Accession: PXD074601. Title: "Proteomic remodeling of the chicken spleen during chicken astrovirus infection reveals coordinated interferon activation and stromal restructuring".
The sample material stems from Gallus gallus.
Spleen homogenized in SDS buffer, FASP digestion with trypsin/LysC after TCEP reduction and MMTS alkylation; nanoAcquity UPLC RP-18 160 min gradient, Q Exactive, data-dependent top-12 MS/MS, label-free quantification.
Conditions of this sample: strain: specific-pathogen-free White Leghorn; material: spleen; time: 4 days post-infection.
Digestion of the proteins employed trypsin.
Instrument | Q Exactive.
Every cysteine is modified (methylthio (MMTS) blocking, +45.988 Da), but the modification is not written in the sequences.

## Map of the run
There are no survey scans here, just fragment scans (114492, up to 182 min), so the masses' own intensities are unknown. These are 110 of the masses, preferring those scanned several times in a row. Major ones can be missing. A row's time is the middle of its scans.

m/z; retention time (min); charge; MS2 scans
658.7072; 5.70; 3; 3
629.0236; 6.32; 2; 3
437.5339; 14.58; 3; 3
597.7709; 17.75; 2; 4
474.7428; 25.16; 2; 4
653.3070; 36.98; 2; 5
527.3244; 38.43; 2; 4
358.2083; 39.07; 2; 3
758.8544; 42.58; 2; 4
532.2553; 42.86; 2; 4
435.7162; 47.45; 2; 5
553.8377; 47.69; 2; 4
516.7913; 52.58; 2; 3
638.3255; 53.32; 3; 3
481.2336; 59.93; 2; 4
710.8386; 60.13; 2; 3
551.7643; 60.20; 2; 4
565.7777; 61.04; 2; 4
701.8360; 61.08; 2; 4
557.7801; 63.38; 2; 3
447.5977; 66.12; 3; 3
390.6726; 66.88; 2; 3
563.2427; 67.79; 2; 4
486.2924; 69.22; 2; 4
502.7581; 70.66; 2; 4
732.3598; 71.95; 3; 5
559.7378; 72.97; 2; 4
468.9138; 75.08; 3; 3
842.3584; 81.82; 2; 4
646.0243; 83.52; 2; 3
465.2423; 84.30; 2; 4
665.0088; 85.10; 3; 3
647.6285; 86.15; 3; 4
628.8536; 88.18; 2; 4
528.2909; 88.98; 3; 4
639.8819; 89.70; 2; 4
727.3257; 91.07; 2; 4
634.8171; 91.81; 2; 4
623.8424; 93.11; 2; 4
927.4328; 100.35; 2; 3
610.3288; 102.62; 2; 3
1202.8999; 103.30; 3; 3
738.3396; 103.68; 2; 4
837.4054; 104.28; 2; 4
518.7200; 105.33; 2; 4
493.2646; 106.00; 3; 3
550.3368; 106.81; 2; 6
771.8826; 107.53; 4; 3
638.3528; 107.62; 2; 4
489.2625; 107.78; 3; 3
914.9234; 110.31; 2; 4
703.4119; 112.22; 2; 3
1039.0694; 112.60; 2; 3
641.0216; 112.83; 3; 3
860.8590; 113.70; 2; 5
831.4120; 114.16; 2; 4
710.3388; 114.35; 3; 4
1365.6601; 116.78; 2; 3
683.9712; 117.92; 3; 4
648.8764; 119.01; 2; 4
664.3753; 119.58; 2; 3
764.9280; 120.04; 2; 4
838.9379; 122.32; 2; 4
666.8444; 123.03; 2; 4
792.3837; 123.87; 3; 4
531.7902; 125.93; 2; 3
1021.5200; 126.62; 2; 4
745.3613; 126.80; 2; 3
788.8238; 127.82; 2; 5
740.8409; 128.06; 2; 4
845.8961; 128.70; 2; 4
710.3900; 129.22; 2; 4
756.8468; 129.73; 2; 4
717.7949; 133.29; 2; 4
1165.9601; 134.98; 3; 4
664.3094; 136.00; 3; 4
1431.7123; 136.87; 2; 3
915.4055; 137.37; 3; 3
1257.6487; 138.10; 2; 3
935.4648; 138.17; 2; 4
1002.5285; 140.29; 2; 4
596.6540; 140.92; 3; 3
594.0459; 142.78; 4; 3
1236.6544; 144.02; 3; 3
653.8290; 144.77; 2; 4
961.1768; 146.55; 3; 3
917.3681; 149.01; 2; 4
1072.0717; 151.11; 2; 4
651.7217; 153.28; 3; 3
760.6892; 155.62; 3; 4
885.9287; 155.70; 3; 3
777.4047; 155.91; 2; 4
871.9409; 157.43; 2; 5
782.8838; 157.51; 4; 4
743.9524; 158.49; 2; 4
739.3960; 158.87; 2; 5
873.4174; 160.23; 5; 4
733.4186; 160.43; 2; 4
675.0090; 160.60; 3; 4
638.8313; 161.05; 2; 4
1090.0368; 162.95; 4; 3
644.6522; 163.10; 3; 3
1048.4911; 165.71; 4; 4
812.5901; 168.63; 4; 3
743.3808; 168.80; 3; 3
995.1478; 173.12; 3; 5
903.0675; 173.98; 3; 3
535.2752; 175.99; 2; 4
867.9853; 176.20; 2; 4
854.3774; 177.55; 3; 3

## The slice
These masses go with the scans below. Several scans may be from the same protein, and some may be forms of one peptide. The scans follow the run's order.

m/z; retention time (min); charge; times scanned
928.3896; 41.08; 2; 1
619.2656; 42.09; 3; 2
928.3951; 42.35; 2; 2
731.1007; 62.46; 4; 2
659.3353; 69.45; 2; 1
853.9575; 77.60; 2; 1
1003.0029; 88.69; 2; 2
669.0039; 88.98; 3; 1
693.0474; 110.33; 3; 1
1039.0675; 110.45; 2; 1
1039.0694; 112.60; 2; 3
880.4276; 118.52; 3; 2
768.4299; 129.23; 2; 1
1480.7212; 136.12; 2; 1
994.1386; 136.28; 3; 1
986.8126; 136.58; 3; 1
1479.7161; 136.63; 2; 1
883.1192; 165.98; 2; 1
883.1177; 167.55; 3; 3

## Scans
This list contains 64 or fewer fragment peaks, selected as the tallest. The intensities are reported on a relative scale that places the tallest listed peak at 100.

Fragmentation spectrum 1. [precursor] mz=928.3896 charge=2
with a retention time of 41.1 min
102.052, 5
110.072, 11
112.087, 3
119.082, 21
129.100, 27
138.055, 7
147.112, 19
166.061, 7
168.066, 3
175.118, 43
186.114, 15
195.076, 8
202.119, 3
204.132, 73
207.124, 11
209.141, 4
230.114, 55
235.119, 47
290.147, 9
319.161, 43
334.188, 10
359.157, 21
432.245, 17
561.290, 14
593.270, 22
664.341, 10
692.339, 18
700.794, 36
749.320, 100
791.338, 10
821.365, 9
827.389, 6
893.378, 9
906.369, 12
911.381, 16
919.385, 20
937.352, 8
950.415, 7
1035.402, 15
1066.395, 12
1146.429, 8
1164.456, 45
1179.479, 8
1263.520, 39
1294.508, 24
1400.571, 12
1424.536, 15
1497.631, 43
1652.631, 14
Best hit: TQEPHVEEDDDELDGK - probable
Source protein: Rho GDP dissociation inhibitor beta (ARHGDIB, F1NLT8)
Peak annotations: 110.072: imm. H | 147.112: y(1) | 202.119: a(2) | 204.132: y(2) | 207.124: int PH-CO | 230.114: b(2) | 235.119: int PH | 319.161: y(3) | 334.188: int PHV | 359.157: b(3) | 432.245: y(4) | 561.290: y(5) | 593.270: b(5) | 664.341: a(6) | 692.339: b(6) | 700.794: y(12)²⁺ | 749.320: y(13)²⁺ | 791.338: y(7) | 821.365: b(7) | 906.369: y(8) | 919.385: precursor-H2O²⁺ | 950.415: b(8) | 1035.402: y(9) | 1146.429: y(10)-H2O | 1164.456: y(10) | 1263.520: y(11) | 1400.571: y(12) | 1424.536: b(12) | 1497.631: y(13) | 1652.631: b(14)

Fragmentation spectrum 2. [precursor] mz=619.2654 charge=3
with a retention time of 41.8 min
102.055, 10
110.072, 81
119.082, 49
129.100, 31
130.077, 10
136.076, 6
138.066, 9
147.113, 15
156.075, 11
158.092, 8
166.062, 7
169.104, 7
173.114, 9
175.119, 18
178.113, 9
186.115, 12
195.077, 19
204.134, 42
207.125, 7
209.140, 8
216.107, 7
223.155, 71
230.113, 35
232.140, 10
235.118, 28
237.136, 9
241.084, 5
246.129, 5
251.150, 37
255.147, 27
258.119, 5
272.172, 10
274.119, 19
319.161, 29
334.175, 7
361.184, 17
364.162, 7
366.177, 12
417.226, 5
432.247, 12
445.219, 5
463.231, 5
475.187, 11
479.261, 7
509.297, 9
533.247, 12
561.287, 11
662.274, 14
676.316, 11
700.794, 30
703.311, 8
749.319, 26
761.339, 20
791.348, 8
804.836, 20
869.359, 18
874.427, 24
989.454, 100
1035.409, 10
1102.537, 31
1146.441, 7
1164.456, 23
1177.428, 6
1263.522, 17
The same neutral mass as scan 1, at another charge. Recurring here: scan 1's y(4), y(5), y(7), y(9), y(10), y(11), y(12)²⁺ and y(13)²⁺.
Best hit: TQEPHVEEDDDELDGK - confident
Source protein: Rho GDP dissociation inhibitor beta (ARHGDIB, F1NLT8)
Peak annotations: 102.055: imm. E | 110.072: imm. H | 147.113: y(1) | 204.134: y(2) | 230.113: b(2) | 319.161: y(3) | 364.162: int EPH | 366.177: int HVE | 432.247: y(4) | 463.231: int EPHV | 561.287: y(5) | 676.316: y(6) | 700.794: y(12)²⁺ | 749.319: y(13)²⁺ | 791.348: y(7) | 804.836: y(14)-H2O²⁺ | 869.359: y(15)-NH3²⁺ | 1035.409: y(9) | 1146.441: y(10)-H2O | 1164.456: y(10) | 1263.522: y(11)

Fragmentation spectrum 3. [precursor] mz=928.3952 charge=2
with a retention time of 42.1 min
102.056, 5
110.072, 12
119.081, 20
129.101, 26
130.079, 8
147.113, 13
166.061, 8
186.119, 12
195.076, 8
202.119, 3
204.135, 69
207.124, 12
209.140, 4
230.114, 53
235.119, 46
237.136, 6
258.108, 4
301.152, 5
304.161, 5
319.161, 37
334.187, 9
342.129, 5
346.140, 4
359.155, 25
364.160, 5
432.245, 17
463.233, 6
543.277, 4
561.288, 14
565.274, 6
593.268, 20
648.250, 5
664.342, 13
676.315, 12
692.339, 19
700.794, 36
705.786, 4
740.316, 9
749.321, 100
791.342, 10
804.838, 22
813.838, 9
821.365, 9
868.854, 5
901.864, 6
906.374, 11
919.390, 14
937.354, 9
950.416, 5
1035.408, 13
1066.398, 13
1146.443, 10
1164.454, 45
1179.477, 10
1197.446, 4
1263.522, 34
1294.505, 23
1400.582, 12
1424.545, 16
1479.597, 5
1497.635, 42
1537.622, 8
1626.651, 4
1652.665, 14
Same neutral mass as scan 2, at another charge and at about the same time. Recurring here: that scan's y(5), y(6), y(7), y(9), y(10), y(11), y(12)²⁺ and y(13)²⁺.
Best hit: TQEPHVEEDDDELDGK - confident
Source protein: Rho GDP dissociation inhibitor beta (ARHGDIB, F1NLT8)
Peak annotations: 102.056: imm. E | 110.072: imm. H | 129.101: y(1)-H2O | 147.113: y(1) | 202.119: a(2) | 204.135: y(2) | 207.124: int PH-CO | 209.140: int HV-CO | 230.114: b(2) | 235.119: int PH | 237.136: int HV | 258.108: int QE | 301.152: y(3)-H2O | 319.161: y(3) | 334.187: int PHV | 342.129: b(3)-NH3 | 359.155: b(3) | 364.160: int EPH | 432.245: y(4) | 463.233: int EPHV | 543.277: y(5)-H2O | 561.288: y(5) | 565.274: a(5) | 593.268: b(5) | 648.250: b(11)²⁺ | 664.342: a(6) | 676.315: y(6) | 692.339: b(6) | 700.794: y(12)²⁺ | 740.316: y(13)-H2O²⁺ | 749.321: y(13)²⁺ | 791.342: y(7) | 804.838: y(14)-H2O²⁺ | 813.838: y(14)²⁺ | 906.374: y(8) | 919.390: precursor-H2O²⁺ | 950.416: b(8) | 1035.408: y(9) | 1146.443: y(10)-H2O | 1164.454: y(10) | 1263.522: y(11) | 1400.582: y(12) | 1424.545: b(12) | 1497.635: y(13) | 1537.622: b(13) | 1652.665: b(14)

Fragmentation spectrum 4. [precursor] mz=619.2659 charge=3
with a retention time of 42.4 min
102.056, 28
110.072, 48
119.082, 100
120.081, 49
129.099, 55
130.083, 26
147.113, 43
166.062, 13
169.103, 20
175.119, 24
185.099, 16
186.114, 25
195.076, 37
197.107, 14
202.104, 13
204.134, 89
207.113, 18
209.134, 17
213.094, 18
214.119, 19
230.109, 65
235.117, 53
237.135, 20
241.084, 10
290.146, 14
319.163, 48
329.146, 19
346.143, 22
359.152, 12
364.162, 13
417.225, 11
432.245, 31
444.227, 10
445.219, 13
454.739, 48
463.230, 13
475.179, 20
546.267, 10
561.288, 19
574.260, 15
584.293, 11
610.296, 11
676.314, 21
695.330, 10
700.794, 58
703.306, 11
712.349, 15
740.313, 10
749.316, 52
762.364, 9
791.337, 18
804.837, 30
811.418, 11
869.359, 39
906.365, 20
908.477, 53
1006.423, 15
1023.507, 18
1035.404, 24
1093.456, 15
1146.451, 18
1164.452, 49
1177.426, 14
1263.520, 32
The same neutral mass as scan 3, in a different charge state and at about the same time. Recurring here: scan 3's y(6), y(7), y(8), y(9), y(10), y(11), y(12)²⁺ and y(13)²⁺.
Best hit: TQEPHVEEDDDELDGK - confident
Source protein: Rho GDP dissociation inhibitor beta (ARHGDIB, F1NLT8)
Peak annotations: 102.056: imm. E | 110.072: imm. H | 147.113: y(1) | 204.134: y(2) | 319.163: y(3) | 359.152: b(3) | 364.162: int EPH | 432.245: y(4) | 463.230: int EPHV | 561.288: y(5) | 676.314: y(6) | 700.794: y(12)²⁺ | 740.313: y(13)-H2O²⁺ | 749.316: y(13)²⁺ | 791.337: y(7) | 804.837: y(14)-H2O²⁺ | 869.359: y(15)-NH3²⁺ | 906.365: y(8) | 1035.404: y(9) | 1146.451: y(10)-H2O | 1164.452: y(10) | 1263.520: y(11)

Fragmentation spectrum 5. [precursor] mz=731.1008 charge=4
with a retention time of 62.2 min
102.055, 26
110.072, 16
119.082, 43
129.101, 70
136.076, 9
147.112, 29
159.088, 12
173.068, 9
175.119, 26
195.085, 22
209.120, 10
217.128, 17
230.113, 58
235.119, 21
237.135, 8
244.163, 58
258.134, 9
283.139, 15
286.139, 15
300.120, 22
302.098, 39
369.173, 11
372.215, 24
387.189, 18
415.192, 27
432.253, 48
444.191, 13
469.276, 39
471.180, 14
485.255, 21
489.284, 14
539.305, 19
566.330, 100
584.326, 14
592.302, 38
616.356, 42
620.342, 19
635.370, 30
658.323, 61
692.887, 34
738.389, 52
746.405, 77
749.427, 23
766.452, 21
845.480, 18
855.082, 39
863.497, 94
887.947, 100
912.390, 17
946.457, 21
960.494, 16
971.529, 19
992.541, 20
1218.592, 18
Best hit: TQEPHVEEDDDELDGKLNYKPPPQK - probable
Source protein: Rho GDP dissociation inhibitor beta (ARHGDIB, F1NLT8)
Peak annotations: 102.055: imm. E | 110.072: imm. H | 129.101: y(1)-H2O | 136.076: imm. Y | 147.112: y(1) | 230.113: b(2) | 286.139: int LDG | 469.276: y(4) | 566.330: y(5) | 635.370: y(11)²⁺ | 692.887: y(12)²⁺ | 749.427: y(13)²⁺ | 855.082: y(22)³⁺ | 971.529: y(8)

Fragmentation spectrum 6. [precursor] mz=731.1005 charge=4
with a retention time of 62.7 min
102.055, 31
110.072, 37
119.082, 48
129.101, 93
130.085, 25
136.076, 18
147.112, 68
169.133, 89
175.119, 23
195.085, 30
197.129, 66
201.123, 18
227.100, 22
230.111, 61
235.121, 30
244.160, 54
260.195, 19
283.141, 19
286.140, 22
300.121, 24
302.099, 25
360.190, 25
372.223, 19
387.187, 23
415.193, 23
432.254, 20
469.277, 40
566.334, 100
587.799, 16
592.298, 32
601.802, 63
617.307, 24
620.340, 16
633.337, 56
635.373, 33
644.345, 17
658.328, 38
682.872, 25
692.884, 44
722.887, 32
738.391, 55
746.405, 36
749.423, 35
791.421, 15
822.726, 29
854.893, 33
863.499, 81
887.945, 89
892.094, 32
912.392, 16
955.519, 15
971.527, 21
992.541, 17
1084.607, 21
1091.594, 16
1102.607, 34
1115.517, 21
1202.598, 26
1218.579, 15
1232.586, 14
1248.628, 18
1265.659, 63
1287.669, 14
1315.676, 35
Same precursor as scan 5. The peaks in common include that scan's b(2), y(1), y(4), y(5), y(8), y(11)²⁺, y(12)²⁺ and y(13)²⁺.
Best hit: TQEPHVEEDDDELDGKLNYKPPPQK - confident
Source protein: Rho GDP dissociation inhibitor beta (ARHGDIB, F1NLT8)
Peak annotations: 102.055: imm. E | 110.072: imm. H | 129.101: y(1)-H2O | 130.085: y(1)-NH3 | 136.076: imm. Y | 147.112: y(1) | 230.111: b(2) | 286.140: int LDG | 372.223: y(3) | 469.277: y(4) | 566.334: y(5) | 635.373: y(11)²⁺ | 692.884: y(12)²⁺ | 749.423: y(13)²⁺ | 822.726: y(21)³⁺ | 971.527: y(8) | 1084.607: y(9) | 1115.517: y(19)²⁺

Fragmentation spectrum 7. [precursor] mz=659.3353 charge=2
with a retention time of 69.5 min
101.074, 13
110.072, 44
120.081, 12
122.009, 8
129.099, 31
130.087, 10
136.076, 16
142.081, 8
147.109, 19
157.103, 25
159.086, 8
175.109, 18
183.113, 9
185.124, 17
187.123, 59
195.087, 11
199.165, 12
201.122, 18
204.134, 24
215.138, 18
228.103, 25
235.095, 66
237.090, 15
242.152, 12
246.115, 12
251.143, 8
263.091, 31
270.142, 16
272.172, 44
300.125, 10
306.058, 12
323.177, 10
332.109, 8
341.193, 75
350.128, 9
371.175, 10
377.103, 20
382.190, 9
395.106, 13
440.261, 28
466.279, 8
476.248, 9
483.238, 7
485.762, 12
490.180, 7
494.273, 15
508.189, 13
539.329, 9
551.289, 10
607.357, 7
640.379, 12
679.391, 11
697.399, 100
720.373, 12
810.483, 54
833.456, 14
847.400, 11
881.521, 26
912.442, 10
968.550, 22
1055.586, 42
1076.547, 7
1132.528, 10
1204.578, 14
Best hit: LCSSAIGTVVHGK - confident
Source protein: Mitochondrial carrier homolog 2 (Mtch2, Q9PVL6)
Peak annotations: 110.072: imm. H | 130.087: y(1)-NH3 | 183.113: int TV-H2O | 195.087: int HG | 201.122: int TV | 204.134: y(2) | 235.095: a(2) | 242.152: int AIG | 263.091: b(2) | 332.109: b(3)-H2O | 341.193: y(3) | 395.106: int CSSA | 440.261: y(4) | 490.180: b(5)-H2O | 508.189: b(5) | 539.329: y(5) | 640.379: y(6) | 679.391: y(7)-H2O | 697.399: y(7) | 810.483: y(8) | 881.521: y(9) | 968.550: y(10) | 1055.586: y(11) | 1204.578: y(12)
Another precursor seems to contribute: TIMHLMINNTK/2 at m/z 658.35, with 215.138: b(2) | 476.248: y(4) | 483.238: b(4) | 720.373: y(6) | 833.456: y(7)

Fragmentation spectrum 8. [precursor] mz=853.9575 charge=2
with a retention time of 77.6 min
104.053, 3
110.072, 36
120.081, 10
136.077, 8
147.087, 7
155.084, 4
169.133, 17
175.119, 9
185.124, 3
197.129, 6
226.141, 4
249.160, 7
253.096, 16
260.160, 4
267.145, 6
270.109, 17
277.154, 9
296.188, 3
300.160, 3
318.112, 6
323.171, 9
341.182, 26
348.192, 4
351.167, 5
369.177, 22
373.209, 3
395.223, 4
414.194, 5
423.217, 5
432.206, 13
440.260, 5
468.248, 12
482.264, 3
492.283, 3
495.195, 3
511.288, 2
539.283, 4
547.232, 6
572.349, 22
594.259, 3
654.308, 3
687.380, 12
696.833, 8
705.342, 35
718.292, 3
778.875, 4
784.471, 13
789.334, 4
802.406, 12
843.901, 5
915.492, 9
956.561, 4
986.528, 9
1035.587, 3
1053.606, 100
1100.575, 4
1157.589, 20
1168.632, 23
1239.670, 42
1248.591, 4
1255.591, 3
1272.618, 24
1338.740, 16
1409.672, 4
Best hit: DGPVVADPTAPNVVVTR - confident
Source protein: Rho GDP dissociation inhibitor beta (ARHGDIB, F1NLT8)
Peak annotations: 175.119: y(1) | 270.109: b(3) | 341.182: a(4) | 351.167: b(4)-H2O | 369.177: b(4) | 468.248: b(5) | 482.264: int PVVAD | 511.288: a(6) | 539.283: b(6) | 654.308: b(7) | 784.471: y(7) | 956.561: y(9) | 1035.587: y(10)-H2O | 1053.606: y(10) | 1168.632: y(11) | 1239.670: y(12) | 1338.740: y(13)

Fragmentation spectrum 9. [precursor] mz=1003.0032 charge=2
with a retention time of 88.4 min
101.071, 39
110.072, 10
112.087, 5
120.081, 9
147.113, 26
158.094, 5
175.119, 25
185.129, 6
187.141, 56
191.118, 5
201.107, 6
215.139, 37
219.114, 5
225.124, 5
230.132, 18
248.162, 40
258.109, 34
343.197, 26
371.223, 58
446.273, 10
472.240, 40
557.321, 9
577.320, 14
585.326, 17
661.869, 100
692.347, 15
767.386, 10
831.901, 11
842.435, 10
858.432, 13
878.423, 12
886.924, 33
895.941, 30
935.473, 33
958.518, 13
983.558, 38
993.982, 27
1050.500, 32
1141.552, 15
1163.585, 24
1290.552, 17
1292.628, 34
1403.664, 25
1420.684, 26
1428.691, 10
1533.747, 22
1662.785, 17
Best hit: TLQELQELDKDDESLTK - confident
Source protein: Rho GDP dissociation inhibitor beta (ARHGDIB, F1NLT8)
Peak annotations: 101.071: imm. Q | 147.113: y(1) | 187.141: a(2) | 215.139: b(2) | 248.162: y(2) | 258.109: int QE | 343.197: b(3) | 472.240: b(4) | 577.320: y(5) | 585.326: b(5) | 692.347: y(6) | 767.386: y(13)²⁺ | 831.901: y(14)²⁺ | 842.435: b(7) | 886.924: y(15)-H2O²⁺ | 895.941: y(15)²⁺ | 935.473: y(8) | 1050.500: y(9) | 1163.585: y(10) | 1292.628: y(11) | 1403.664: y(12)-NH3 | 1420.684: y(12) | 1428.691: b(12) | 1533.747: y(13) | 1662.785: y(14)

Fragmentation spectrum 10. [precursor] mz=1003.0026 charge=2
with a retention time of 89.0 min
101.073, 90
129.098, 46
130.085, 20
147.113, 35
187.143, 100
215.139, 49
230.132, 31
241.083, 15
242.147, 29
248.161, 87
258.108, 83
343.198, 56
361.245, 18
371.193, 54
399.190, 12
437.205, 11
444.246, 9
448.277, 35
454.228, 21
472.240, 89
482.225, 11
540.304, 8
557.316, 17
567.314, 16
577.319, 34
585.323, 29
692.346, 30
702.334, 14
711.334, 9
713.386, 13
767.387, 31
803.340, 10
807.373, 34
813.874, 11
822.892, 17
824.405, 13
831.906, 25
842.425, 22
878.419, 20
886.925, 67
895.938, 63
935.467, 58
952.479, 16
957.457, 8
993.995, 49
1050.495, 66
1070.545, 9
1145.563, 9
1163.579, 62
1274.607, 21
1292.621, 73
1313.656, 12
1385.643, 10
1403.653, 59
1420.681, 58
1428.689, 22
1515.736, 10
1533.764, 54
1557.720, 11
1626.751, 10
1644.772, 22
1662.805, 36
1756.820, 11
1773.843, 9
Same precursor as scan 9. Recurring here: scan 9's y(10), y(11), y(12), y(13), y(13)²⁺, y(14), y(14)²⁺ and y(15)²⁺.
Best hit: TLQELQELDKDDESLTK - confident
Source protein: Rho GDP dissociation inhibitor beta (ARHGDIB, F1NLT8)
Peak annotations: 130.085: y(1)-NH3 | 147.113: y(1) | 187.143: a(2) | 215.139: b(2) | 248.161: y(2) | 258.108: int QE | 343.198: b(3) | 361.245: y(3) | 371.193: int LQE | 444.246: a(4) | 448.277: y(4) | 454.228: b(4)-H2O | 472.240: b(4) | 567.314: b(5)-H2O | 577.319: y(5) | 585.323: b(5) | 692.346: y(6) | 702.334: y(12)-NH3²⁺ | 713.386: b(6) | 767.387: y(13)²⁺ | 807.373: y(7) | 813.874: b(14)-H2O²⁺ | 822.892: b(14)²⁺ | 831.906: y(14)²⁺ | 842.425: b(7) | 886.925: y(15)-H2O²⁺ | 895.938: y(15)²⁺ | 935.467: y(8) | 952.479: y(16)²⁺ | 993.995: precursor-H2O²⁺ | 1050.495: y(9) | 1070.545: b(9) | 1145.563: y(10)-H2O | 1163.579: y(10) | 1274.607: y(11)-H2O | 1292.621: y(11) | 1313.656: b(11) | 1403.653: y(12)-NH3 | 1420.681: y(12) | 1428.689: b(12) | 1533.764: y(13) | 1557.720: b(13) | 1626.751: b(14)-H2O | 1644.772: b(14) | 1662.805: y(14) | 1773.843: y(15)-NH3

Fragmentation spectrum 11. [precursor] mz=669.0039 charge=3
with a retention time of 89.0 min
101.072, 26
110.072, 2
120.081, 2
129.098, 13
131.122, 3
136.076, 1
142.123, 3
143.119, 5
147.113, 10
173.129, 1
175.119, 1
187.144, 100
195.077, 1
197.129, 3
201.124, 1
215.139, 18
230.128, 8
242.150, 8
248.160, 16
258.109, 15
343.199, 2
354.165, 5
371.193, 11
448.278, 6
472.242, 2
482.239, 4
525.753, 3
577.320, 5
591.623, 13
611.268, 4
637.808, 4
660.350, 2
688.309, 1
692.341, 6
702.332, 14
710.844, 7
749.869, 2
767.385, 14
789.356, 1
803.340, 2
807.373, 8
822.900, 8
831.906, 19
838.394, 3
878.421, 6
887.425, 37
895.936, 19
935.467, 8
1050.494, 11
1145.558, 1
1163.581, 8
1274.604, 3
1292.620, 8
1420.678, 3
The same neutral mass as scan 10, at another charge and at about the same time. Recurring here: scan 10's y(8), y(9), y(10), y(11), y(12), y(13)²⁺, y(14)²⁺ and y(15)²⁺.
Best hit: TLQELQELDKDDESLTK - confident
Source protein: Rho GDP dissociation inhibitor beta (ARHGDIB, F1NLT8)
Peak annotations: 101.072: imm. Q | 147.113: y(1) | 173.129: int SL-CO | 187.144: a(2) | 197.129: b(2)-H2O | 201.124: int SL | 215.139: b(2) | 242.150: int LQ | 248.160: y(2) | 258.109: int QE | 343.199: b(3) | 371.193: int LQE | 448.278: y(4) | 472.242: b(4) | 525.753: y(9)²⁺ | 577.320: y(5) | 637.808: y(11)-H2O²⁺ | 692.341: y(6) | 702.332: y(12)-NH3²⁺ | 710.844: y(12)²⁺ | 767.385: y(13)²⁺ | 789.356: y(7)-H2O | 807.373: y(7) | 831.906: y(14)²⁺ | 887.425: y(15)-NH3²⁺ | 895.936: y(15)²⁺ | 935.467: y(8) | 1050.494: y(9) | 1145.558: y(10)-H2O | 1163.581: y(10) | 1274.604: y(11)-H2O | 1292.620: y(11) | 1420.678: y(12)

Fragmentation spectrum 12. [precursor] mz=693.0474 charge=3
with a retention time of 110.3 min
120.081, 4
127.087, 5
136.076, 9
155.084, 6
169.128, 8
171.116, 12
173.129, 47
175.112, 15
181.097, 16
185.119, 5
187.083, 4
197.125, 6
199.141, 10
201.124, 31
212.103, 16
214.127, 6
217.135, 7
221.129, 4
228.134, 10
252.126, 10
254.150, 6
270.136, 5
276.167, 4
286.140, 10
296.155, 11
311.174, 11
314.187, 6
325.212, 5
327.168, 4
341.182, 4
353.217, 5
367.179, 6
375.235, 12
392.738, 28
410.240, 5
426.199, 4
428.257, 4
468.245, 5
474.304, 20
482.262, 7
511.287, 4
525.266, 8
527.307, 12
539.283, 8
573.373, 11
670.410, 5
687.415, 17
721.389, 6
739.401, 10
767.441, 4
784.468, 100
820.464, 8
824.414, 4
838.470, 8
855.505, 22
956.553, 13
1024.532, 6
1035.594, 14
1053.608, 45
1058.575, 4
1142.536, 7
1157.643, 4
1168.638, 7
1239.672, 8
Relative to scan 8, this peptide measures about 370.22 Da heavier. Recurring here: scan 8's y(7), y(9), y(10), y(11) and y(12). Shifted by that mass: scan 8's b(4) to 739.401 (b(8) here), b(5) to 838.470 (b(9) here), b(7) to 1024.532 (b(11) here).
Best hit: SLLGDGPVVADPTAPNVVVTR - confident
Source protein: Rho GDP dissociation inhibitor beta (ARHGDIB, F1NLT8)
Peak annotations: 127.087: int GP-CO | 155.084: int GP | 173.129: a(2) | 201.124: b(2) | 212.103: int PN | 254.150: int GPV | 276.167: y(2) | 286.140: int LGD | 311.174: int PNV | 353.217: b(4)-H2O | 375.235: y(3) | 392.738: y(7)²⁺ | 410.240: int PNVV | 428.257: y(8)²⁺ | 468.245: b(5)-H2O | 474.304: y(4) | 482.262: int PVVAD | 525.266: b(6)-H2O | 527.307: y(10)²⁺ | 573.373: y(5) | 687.415: y(6) | 721.389: b(8)-H2O | 739.401: b(8) | 767.441: y(7)-NH3 | 784.468: y(7) | 820.464: b(9)-H2O | 838.470: b(9) | 855.505: y(8) | 956.553: y(9) | 1024.532: b(11) | 1035.594: y(10)-H2O | 1053.608: y(10) | 1168.638: y(11) | 1239.672: y(12)

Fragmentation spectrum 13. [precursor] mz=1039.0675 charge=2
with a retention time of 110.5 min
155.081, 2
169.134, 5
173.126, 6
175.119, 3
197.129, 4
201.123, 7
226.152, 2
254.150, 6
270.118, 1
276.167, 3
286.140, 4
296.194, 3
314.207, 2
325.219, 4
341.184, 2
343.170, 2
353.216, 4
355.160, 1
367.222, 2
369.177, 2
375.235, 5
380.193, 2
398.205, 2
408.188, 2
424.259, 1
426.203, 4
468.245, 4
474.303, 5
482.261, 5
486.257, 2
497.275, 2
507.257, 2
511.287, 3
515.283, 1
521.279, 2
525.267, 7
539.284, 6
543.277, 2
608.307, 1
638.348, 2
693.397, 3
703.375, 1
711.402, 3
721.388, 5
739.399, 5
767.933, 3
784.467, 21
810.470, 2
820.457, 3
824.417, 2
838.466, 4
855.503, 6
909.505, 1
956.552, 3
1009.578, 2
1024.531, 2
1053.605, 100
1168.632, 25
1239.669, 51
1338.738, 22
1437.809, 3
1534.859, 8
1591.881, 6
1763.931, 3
Same neutral mass as scan 12, in a different charge state and at about the same time. Shared peaks include scan 12's y(3), y(4), y(7), y(8), y(9), y(10), y(11) and y(12).
Best hit: SLLGDGPVVADPTAPNVVVTR - confident
Source protein: Rho GDP dissociation inhibitor beta (ARHGDIB, F1NLT8)
Peak annotations: 155.081: int GP | 169.134: int PV-CO | 173.126: a(2) | 175.119: y(1) | 197.129: int PV | 201.123: b(2) | 254.150: int GPV | 276.167: y(2) | 286.140: int LGD | 296.194: b(3)-H2O | 314.207: b(3) | 353.216: b(4)-H2O | 369.177: int DGPV | 375.235: y(3) | 468.245: b(5)-H2O | 474.303: y(4) | 482.261: int PVVAD | 486.257: b(5) | 515.283: a(6) | 525.267: b(6)-H2O | 543.277: b(6) | 711.402: a(8) | 721.388: b(8)-H2O | 739.399: b(8) | 767.933: y(15)²⁺ | 784.467: y(7) | 810.470: a(9) | 820.457: b(9)-H2O | 838.466: b(9) | 855.503: y(8) | 909.505: b(10) | 956.552: y(9) | 1024.531: b(11) | 1053.605: y(10) | 1168.632: y(11) | 1239.669: y(12) | 1338.738: y(13) | 1437.809: y(14) | 1534.859: y(15) | 1591.881: y(16) | 1763.931: y(18)

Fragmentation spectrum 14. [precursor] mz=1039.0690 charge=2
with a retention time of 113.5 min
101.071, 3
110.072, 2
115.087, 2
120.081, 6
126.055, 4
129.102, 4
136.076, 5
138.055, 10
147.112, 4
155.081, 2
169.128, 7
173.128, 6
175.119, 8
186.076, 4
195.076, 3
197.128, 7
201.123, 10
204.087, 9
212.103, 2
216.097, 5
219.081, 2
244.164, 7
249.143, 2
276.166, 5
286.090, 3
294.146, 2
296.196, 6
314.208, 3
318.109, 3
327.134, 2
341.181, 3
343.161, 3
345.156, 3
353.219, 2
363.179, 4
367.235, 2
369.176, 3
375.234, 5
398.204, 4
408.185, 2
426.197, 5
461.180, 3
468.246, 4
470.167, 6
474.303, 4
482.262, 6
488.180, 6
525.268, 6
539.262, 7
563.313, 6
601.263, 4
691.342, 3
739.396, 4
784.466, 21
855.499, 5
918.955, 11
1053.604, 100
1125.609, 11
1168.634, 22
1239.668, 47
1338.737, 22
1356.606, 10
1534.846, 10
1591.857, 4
Same precursor as scan 13, but 3 min later. Recurring here: scan 13's y(4), y(7), y(8), y(10), y(11), y(12), y(13) and y(15).
Best hit: SLLGDGPVVADPTAPNVVVTR - confident
Source protein: Rho GDP dissociation inhibitor beta (ARHGDIB, F1NLT8)
Peak annotations: 155.081: int GP | 173.128: a(2) | 175.119: y(1) | 197.128: int PV | 201.123: b(2) | 212.103: int PN | 276.166: y(2) | 296.196: b(3)-H2O | 314.208: b(3) | 343.161: int LGDG | 353.219: b(4)-H2O | 367.235: int PVVA | 369.176: int DGPV | 375.234: y(3) | 468.246: b(5)-H2O | 474.303: y(4) | 482.262: int PVVAD | 525.268: b(6)-H2O | 739.396: b(8) | 784.466: y(7) | 855.499: y(8) | 1053.604: y(10) | 1168.634: y(11) | 1239.668: y(12) | 1338.737: y(13) | 1534.846: y(15)

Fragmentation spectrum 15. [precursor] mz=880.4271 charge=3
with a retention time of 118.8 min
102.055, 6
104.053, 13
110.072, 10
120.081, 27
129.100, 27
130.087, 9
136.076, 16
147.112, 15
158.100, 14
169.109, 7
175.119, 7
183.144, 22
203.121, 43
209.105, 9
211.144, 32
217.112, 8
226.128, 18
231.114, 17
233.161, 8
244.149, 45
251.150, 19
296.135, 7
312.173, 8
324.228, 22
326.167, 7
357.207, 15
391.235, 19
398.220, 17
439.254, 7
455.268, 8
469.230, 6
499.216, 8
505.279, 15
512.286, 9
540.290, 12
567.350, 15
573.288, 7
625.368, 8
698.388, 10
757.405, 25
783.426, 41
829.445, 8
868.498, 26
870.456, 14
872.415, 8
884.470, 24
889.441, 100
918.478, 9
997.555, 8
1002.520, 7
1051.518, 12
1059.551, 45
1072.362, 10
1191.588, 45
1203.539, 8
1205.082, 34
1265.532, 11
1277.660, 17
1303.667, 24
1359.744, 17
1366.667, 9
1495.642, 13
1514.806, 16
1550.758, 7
Best hit: MVGSYGPRPEEYEFLTPIEEAPK - probable
Source protein: Rho GDP dissociation inhibitor beta (ARHGDIB, F1NLT8)
Peak annotations: 102.055: imm. E | 104.053: imm. M | 120.081: imm. F | 129.100: y(1)-H2O | 130.087: y(1)-NH3 | 136.076: imm. Y | 147.112: y(1) | 203.121: a(2) | 231.114: b(2) | 469.230: int PIEE | 573.288: y(5) | 783.426: y(7) | 884.470: y(8) | 997.555: y(9) | 1051.518: y(18)²⁺ | 1203.539: b(11) | 1205.082: y(21)²⁺ | 1495.642: b(13)

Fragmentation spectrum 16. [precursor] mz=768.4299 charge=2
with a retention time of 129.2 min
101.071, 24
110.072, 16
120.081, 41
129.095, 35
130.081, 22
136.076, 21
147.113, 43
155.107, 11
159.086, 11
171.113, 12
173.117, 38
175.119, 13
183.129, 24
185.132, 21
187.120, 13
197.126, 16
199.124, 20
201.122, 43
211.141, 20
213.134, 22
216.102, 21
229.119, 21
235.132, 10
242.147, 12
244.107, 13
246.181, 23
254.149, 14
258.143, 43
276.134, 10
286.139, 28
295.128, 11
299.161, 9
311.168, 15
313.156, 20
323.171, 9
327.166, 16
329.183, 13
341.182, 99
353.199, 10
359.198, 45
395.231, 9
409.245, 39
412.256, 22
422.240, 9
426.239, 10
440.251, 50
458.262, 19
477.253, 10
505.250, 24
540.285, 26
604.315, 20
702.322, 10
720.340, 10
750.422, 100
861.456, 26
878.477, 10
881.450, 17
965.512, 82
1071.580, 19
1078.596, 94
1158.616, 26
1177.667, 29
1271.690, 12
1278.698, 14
Best hit: SGLTVLSQPLMYVK - confident
Source protein: Mitochondrial carrier homolog 2 (Mtch2, Q9PVL6)
Peak annotations: 101.071: imm. Q | 136.076: imm. Y | 147.113: y(1) | 171.113: int GL | 201.122: int TV | 246.181: y(2) | 258.143: b(3) | 329.183: int LSQ | 341.182: b(4)-H2O | 409.245: y(3) | 440.251: b(5)-H2O | 458.262: b(5) | 505.250: int PLMY | 540.285: y(4) | 604.315: int PLMYV | 750.422: y(6) | 861.456: y(7)-NH3 | 878.477: y(7) | 965.512: y(8) | 1078.596: y(9) | 1177.667: y(10)

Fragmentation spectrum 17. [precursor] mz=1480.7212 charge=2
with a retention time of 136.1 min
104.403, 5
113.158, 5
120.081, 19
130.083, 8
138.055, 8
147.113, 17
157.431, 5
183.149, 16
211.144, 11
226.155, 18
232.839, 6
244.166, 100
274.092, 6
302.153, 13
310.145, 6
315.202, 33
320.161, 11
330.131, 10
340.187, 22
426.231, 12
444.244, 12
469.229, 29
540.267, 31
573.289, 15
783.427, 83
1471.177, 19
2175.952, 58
Best hit: ATFMVGSYGPRPEEYEFLTPIEEAPK selected as M+2 - probable
Source protein: Rho GDP dissociation inhibitor beta (ARHGDIB, F1NLT8)
Peak annotations: 120.081: imm. F | 147.113: y(1) | 183.149: int PI-CO | 211.144: int PI | 226.155: y(2)-H2O | 244.166: y(2) | 302.153: b(3)-H2O | 315.202: y(3) | 320.161: b(3) | 330.131: int EEA | 340.187: int PIE | 426.231: y(4)-H2O | 444.244: y(4) | 469.229: int PIEE | 540.267: int PIEEA | 573.289: y(5) | 783.427: y(7)

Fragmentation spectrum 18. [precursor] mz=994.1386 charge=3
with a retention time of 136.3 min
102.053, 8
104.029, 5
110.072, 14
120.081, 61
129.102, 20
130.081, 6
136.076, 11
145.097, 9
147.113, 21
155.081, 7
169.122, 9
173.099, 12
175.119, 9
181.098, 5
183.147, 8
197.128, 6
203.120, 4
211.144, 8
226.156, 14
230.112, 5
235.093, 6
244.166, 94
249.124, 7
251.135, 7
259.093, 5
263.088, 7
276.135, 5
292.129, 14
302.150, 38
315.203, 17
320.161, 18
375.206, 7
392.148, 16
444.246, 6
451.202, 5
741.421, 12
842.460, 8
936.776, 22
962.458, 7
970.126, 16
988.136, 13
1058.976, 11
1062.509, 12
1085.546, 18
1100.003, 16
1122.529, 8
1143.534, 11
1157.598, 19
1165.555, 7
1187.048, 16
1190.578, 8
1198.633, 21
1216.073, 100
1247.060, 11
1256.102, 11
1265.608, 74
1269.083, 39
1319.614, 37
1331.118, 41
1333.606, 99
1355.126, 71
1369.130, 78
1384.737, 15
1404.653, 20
Best hit: ATFMVGSYGPRPEEYEFLTPIEEAPK, carrying a sodium ion in place of a proton (+21.982 Da) at an undetermined site - possible
Source protein: Rho GDP dissociation inhibitor beta (ARHGDIB, F1NLT8), if the peptide is right
Peak annotations: 120.081: imm. F | 129.102: y(1)-H2O | 136.076: imm. Y | 145.097: a(2) | 147.113: y(1) | 155.081: b(2)-H2O | 183.147: int PI-CO | 211.144: int PI | 226.156: y(2)-H2O | 244.166: y(2) | 249.124: int TF | 259.093: int EE | 302.150: b(3)-H2O | 315.203: y(3) | 320.161: b(3) | 444.246: y(4) | 451.202: b(4) | 936.776: y(24)³⁺ | 988.136: precursor-H2O³⁺ | 1062.509: y(18)²⁺ | 1216.073: y(21)²⁺ | 1265.608: y(22)²⁺ | 1269.083: b(22)²⁺ | 1331.118: y(23)²⁺ | 1333.606: b(23)²⁺ | 1369.130: b(24)²⁺ | 1404.653: y(24)²⁺

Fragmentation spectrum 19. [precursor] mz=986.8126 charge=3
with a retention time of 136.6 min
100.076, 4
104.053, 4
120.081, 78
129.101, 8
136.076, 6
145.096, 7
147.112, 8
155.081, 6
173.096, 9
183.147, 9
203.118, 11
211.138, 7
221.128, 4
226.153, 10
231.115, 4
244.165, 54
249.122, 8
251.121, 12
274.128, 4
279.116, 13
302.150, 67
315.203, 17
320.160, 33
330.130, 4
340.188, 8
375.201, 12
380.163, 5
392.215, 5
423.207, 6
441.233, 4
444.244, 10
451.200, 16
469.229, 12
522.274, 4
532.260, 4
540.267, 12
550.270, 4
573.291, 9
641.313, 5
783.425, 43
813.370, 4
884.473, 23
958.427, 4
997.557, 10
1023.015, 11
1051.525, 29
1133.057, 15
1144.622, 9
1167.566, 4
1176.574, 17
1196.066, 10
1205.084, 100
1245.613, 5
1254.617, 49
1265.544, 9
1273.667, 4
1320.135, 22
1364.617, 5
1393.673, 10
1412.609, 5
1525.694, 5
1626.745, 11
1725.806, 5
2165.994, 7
Against scan 15, this peptide measures about 319.16 Da heavier. Shared peaks include that scan's y(1), y(5), y(7), y(8), y(9), y(18)²⁺ and y(21)²⁺. Moved by the same mass: that scan's b(2) to 550.270 (b(5) here).
Best hit: ATFMVGSYGPRPEEYEFLTPIEEAPK - confident
Source protein: Rho GDP dissociation inhibitor beta (ARHGDIB, F1NLT8)
Peak annotations: 104.053: imm. M | 120.081: imm. F | 129.101: y(1)-H2O | 136.076: imm. Y | 145.096: a(2) | 147.112: y(1) | 155.081: b(2)-H2O | 221.128: int TF-CO | 231.115: int MV | 244.165: y(2) | 249.122: int TF | 251.121: int FM-CO | 279.116: int FM | 302.150: b(3)-H2O | 315.203: y(3) | 320.160: b(3) | 330.130: int EEA | 340.188: int PIE | 380.163: int TFM | 392.215: y(7)²⁺ | 423.207: a(4) | 441.233: int TPIE | 444.244: y(4) | 451.200: b(4) | 469.229: int PIEE | 522.274: a(5) | 532.260: b(5)-H2O | 540.267: int PIEEA | 550.270: b(5) | 573.291: y(5) | 783.425: y(7) | 884.473: y(8) | 997.557: y(9) | 1023.015: y(17)²⁺ | 1051.525: y(18)²⁺ | 1133.057: y(19)²⁺ | 1144.622: y(10) | 1167.566: b(11) | 1176.574: y(20)²⁺ | 1205.084: y(21)²⁺ | 1245.613: y(22)-H2O²⁺ | 1254.617: y(22)²⁺ | 1273.667: y(11) | 1320.135: y(23)²⁺

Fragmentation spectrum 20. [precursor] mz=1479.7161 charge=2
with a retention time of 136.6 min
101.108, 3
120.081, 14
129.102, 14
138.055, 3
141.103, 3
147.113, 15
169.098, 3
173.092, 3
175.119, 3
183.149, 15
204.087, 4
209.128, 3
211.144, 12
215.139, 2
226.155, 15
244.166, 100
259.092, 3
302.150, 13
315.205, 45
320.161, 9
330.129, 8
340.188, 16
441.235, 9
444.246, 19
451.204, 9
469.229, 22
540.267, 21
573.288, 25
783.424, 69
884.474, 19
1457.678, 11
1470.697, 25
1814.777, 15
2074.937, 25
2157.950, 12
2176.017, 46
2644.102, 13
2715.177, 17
Same neutral mass as scan 19, in a different charge state and at about the same time. Recurring here: scan 19's b(4), y(1), y(2), y(3), y(4), y(5), y(7) and y(8).
Best hit: ATFMVGSYGPRPEEYEFLTPIEEAPK - probable
Source protein: Rho GDP dissociation inhibitor beta (ARHGDIB, F1NLT8)
Peak annotations: 101.108: imm. K | 120.081: imm. F | 129.102: y(1)-H2O | 141.103: int AP-CO | 147.113: y(1) | 169.098: int AP | 173.092: b(2) | 183.149: int PI-CO | 211.144: int PI | 215.139: int LT | 226.155: y(2)-H2O | 244.166: y(2) | 259.092: int EE | 302.150: b(3)-H2O | 315.205: y(3) | 320.161: b(3) | 330.129: int EEA | 340.188: int PIE | 441.235: int TPIE | 444.246: y(4) | 451.204: b(4) | 469.229: int PIEE | 540.267: int PIEEA | 573.288: y(5) | 783.424: y(7) | 884.474: y(8) | 2176.017: b(19)

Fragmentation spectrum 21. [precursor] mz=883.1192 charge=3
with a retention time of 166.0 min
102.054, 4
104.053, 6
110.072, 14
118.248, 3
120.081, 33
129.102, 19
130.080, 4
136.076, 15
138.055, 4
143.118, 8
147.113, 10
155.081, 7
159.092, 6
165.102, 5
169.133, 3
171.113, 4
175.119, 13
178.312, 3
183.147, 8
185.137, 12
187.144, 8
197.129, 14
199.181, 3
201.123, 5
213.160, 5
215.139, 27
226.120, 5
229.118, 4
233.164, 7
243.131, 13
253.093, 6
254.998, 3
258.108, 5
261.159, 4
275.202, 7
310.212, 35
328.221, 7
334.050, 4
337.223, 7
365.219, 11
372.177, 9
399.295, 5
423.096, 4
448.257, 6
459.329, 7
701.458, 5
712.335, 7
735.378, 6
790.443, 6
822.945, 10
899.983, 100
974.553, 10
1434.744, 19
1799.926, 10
Best hit: LTLVCDSAPGPITMDLTGDLEALKK - probable
Source protein: Rho GDP dissociation inhibitor beta (ARHGDIB, F1NLT8)
Peak annotations: 102.054: imm. E | 104.053: imm. M | 129.102: y(1)-H2O | 147.113: y(1) | 155.081: int PG | 187.144: a(2) | 197.129: b(2)-H2O | 201.123: int DL-CO | 213.160: int LV | 215.139: b(2) | 226.120: int APG | 229.118: int DL | 243.131: int LE | 275.202: y(2) | 310.212: b(3)-H2O | 328.221: b(3) | 365.219: int PGPI | 423.096: int CDSA | 459.329: y(4) | 701.458: y(6) | 822.945: y(15)²⁺ | 899.983: y(17)²⁺ | 974.553: y(9) | 1434.744: y(13)

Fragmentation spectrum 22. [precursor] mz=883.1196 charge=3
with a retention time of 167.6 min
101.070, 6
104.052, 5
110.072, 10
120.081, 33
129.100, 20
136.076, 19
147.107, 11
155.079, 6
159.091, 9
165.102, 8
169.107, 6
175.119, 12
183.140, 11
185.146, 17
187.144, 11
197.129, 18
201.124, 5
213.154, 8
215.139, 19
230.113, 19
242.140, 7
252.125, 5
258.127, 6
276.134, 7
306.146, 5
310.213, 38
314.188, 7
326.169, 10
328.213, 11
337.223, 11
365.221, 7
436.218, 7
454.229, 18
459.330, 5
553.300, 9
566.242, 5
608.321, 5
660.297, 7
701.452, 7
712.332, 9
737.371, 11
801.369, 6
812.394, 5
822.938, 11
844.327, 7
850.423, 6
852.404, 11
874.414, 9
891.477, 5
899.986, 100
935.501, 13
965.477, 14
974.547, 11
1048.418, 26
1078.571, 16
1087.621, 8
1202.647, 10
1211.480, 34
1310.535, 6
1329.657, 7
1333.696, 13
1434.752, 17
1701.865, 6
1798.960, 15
Same precursor as scan 21, but 2 min later. The peaks in common include that scan's b(2), y(4), y(6), y(9), y(13), y(15)²⁺ and y(17)²⁺.
Best hit: LTLVCDSAPGPITMDLTGDLEALKK - probable
Source protein: Rho GDP dissociation inhibitor beta (ARHGDIB, F1NLT8)
Peak annotations: 104.052: imm. M | 187.144: a(2) | 197.129: b(2)-H2O | 215.139: b(2) | 310.213: b(3)-H2O | 459.330: y(4) | 701.452: y(6) | 822.938: y(15)²⁺ | 891.477: y(17)-NH3²⁺ | 899.986: y(17)²⁺ | 935.501: y(18)²⁺ | 974.547: y(9) | 1087.621: y(10) | 1202.647: y(11) | 1333.696: y(12) | 1434.752: y(13) | 1798.960: y(17)

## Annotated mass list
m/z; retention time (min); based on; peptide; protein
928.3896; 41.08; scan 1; TQEPHVEEDDDELDGK; ARHGDIB
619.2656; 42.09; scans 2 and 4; TQEPHVEEDDDELDGK; ARHGDIB
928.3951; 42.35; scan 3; TQEPHVEEDDDELDGK; ARHGDIB
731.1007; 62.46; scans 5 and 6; TQEPHVEEDDDELDGKLNYKPPPQK; ARHGDIB
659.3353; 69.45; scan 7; LCSSAIGTVVHGK; Mtch2
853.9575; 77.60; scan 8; DGPVVADPTAPNVVVTR; ARHGDIB
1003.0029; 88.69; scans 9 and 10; TLQELQELDKDDESLTK; ARHGDIB
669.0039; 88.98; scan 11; TLQELQELDKDDESLTK; ARHGDIB
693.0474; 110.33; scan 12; SLLGDGPVVADPTAPNVVVTR; ARHGDIB
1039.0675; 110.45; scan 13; SLLGDGPVVADPTAPNVVVTR; ARHGDIB
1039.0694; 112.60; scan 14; SLLGDGPVVADPTAPNVVVTR; ARHGDIB
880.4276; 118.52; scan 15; MVGSYGPRPEEYEFLTPIEEAPK; ARHGDIB
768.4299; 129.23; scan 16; SGLTVLSQPLMYVK; Mtch2
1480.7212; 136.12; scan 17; ATFMVGSYGPRPEEYEFLTPIEEAPK selected as M+2; ARHGDIB
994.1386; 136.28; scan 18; ATFMVGSYGPRPEEYEFLTPIEEAPK with a sodium ion in place of a proton (+21.982 Da); the site is not settled (only a guess); ARHGDIB, if the peptide is right
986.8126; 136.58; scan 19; ATFMVGSYGPRPEEYEFLTPIEEAPK; ARHGDIB
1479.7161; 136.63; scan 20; ATFMVGSYGPRPEEYEFLTPIEEAPK; ARHGDIB
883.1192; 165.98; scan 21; LTLVCDSAPGPITMDLTGDLEALKK; ARHGDIB
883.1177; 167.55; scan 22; LTLVCDSAPGPITMDLTGDLEALKK; ARHGDIB

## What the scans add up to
- Scans 1, 2, 3, 4, 5, 6, 8, 9, 10, 11, 12, 13, 14, 15, 17, 19, 20, 21 and 22: 8 peptides of Rho GDP dissociation inhibitor beta (ARHGDIB, F1NLT8). These scans cover residues 5-46, 50-95 and 138-163 of its 200 residues. Scan 18 may belong here too.
- Scans 7 and 16: 2 peptides of Mitochondrial carrier homolog 2 (Mtch2, Q9PVL6). These scans cover residues 12-25 and 78-90 of its 299 residues.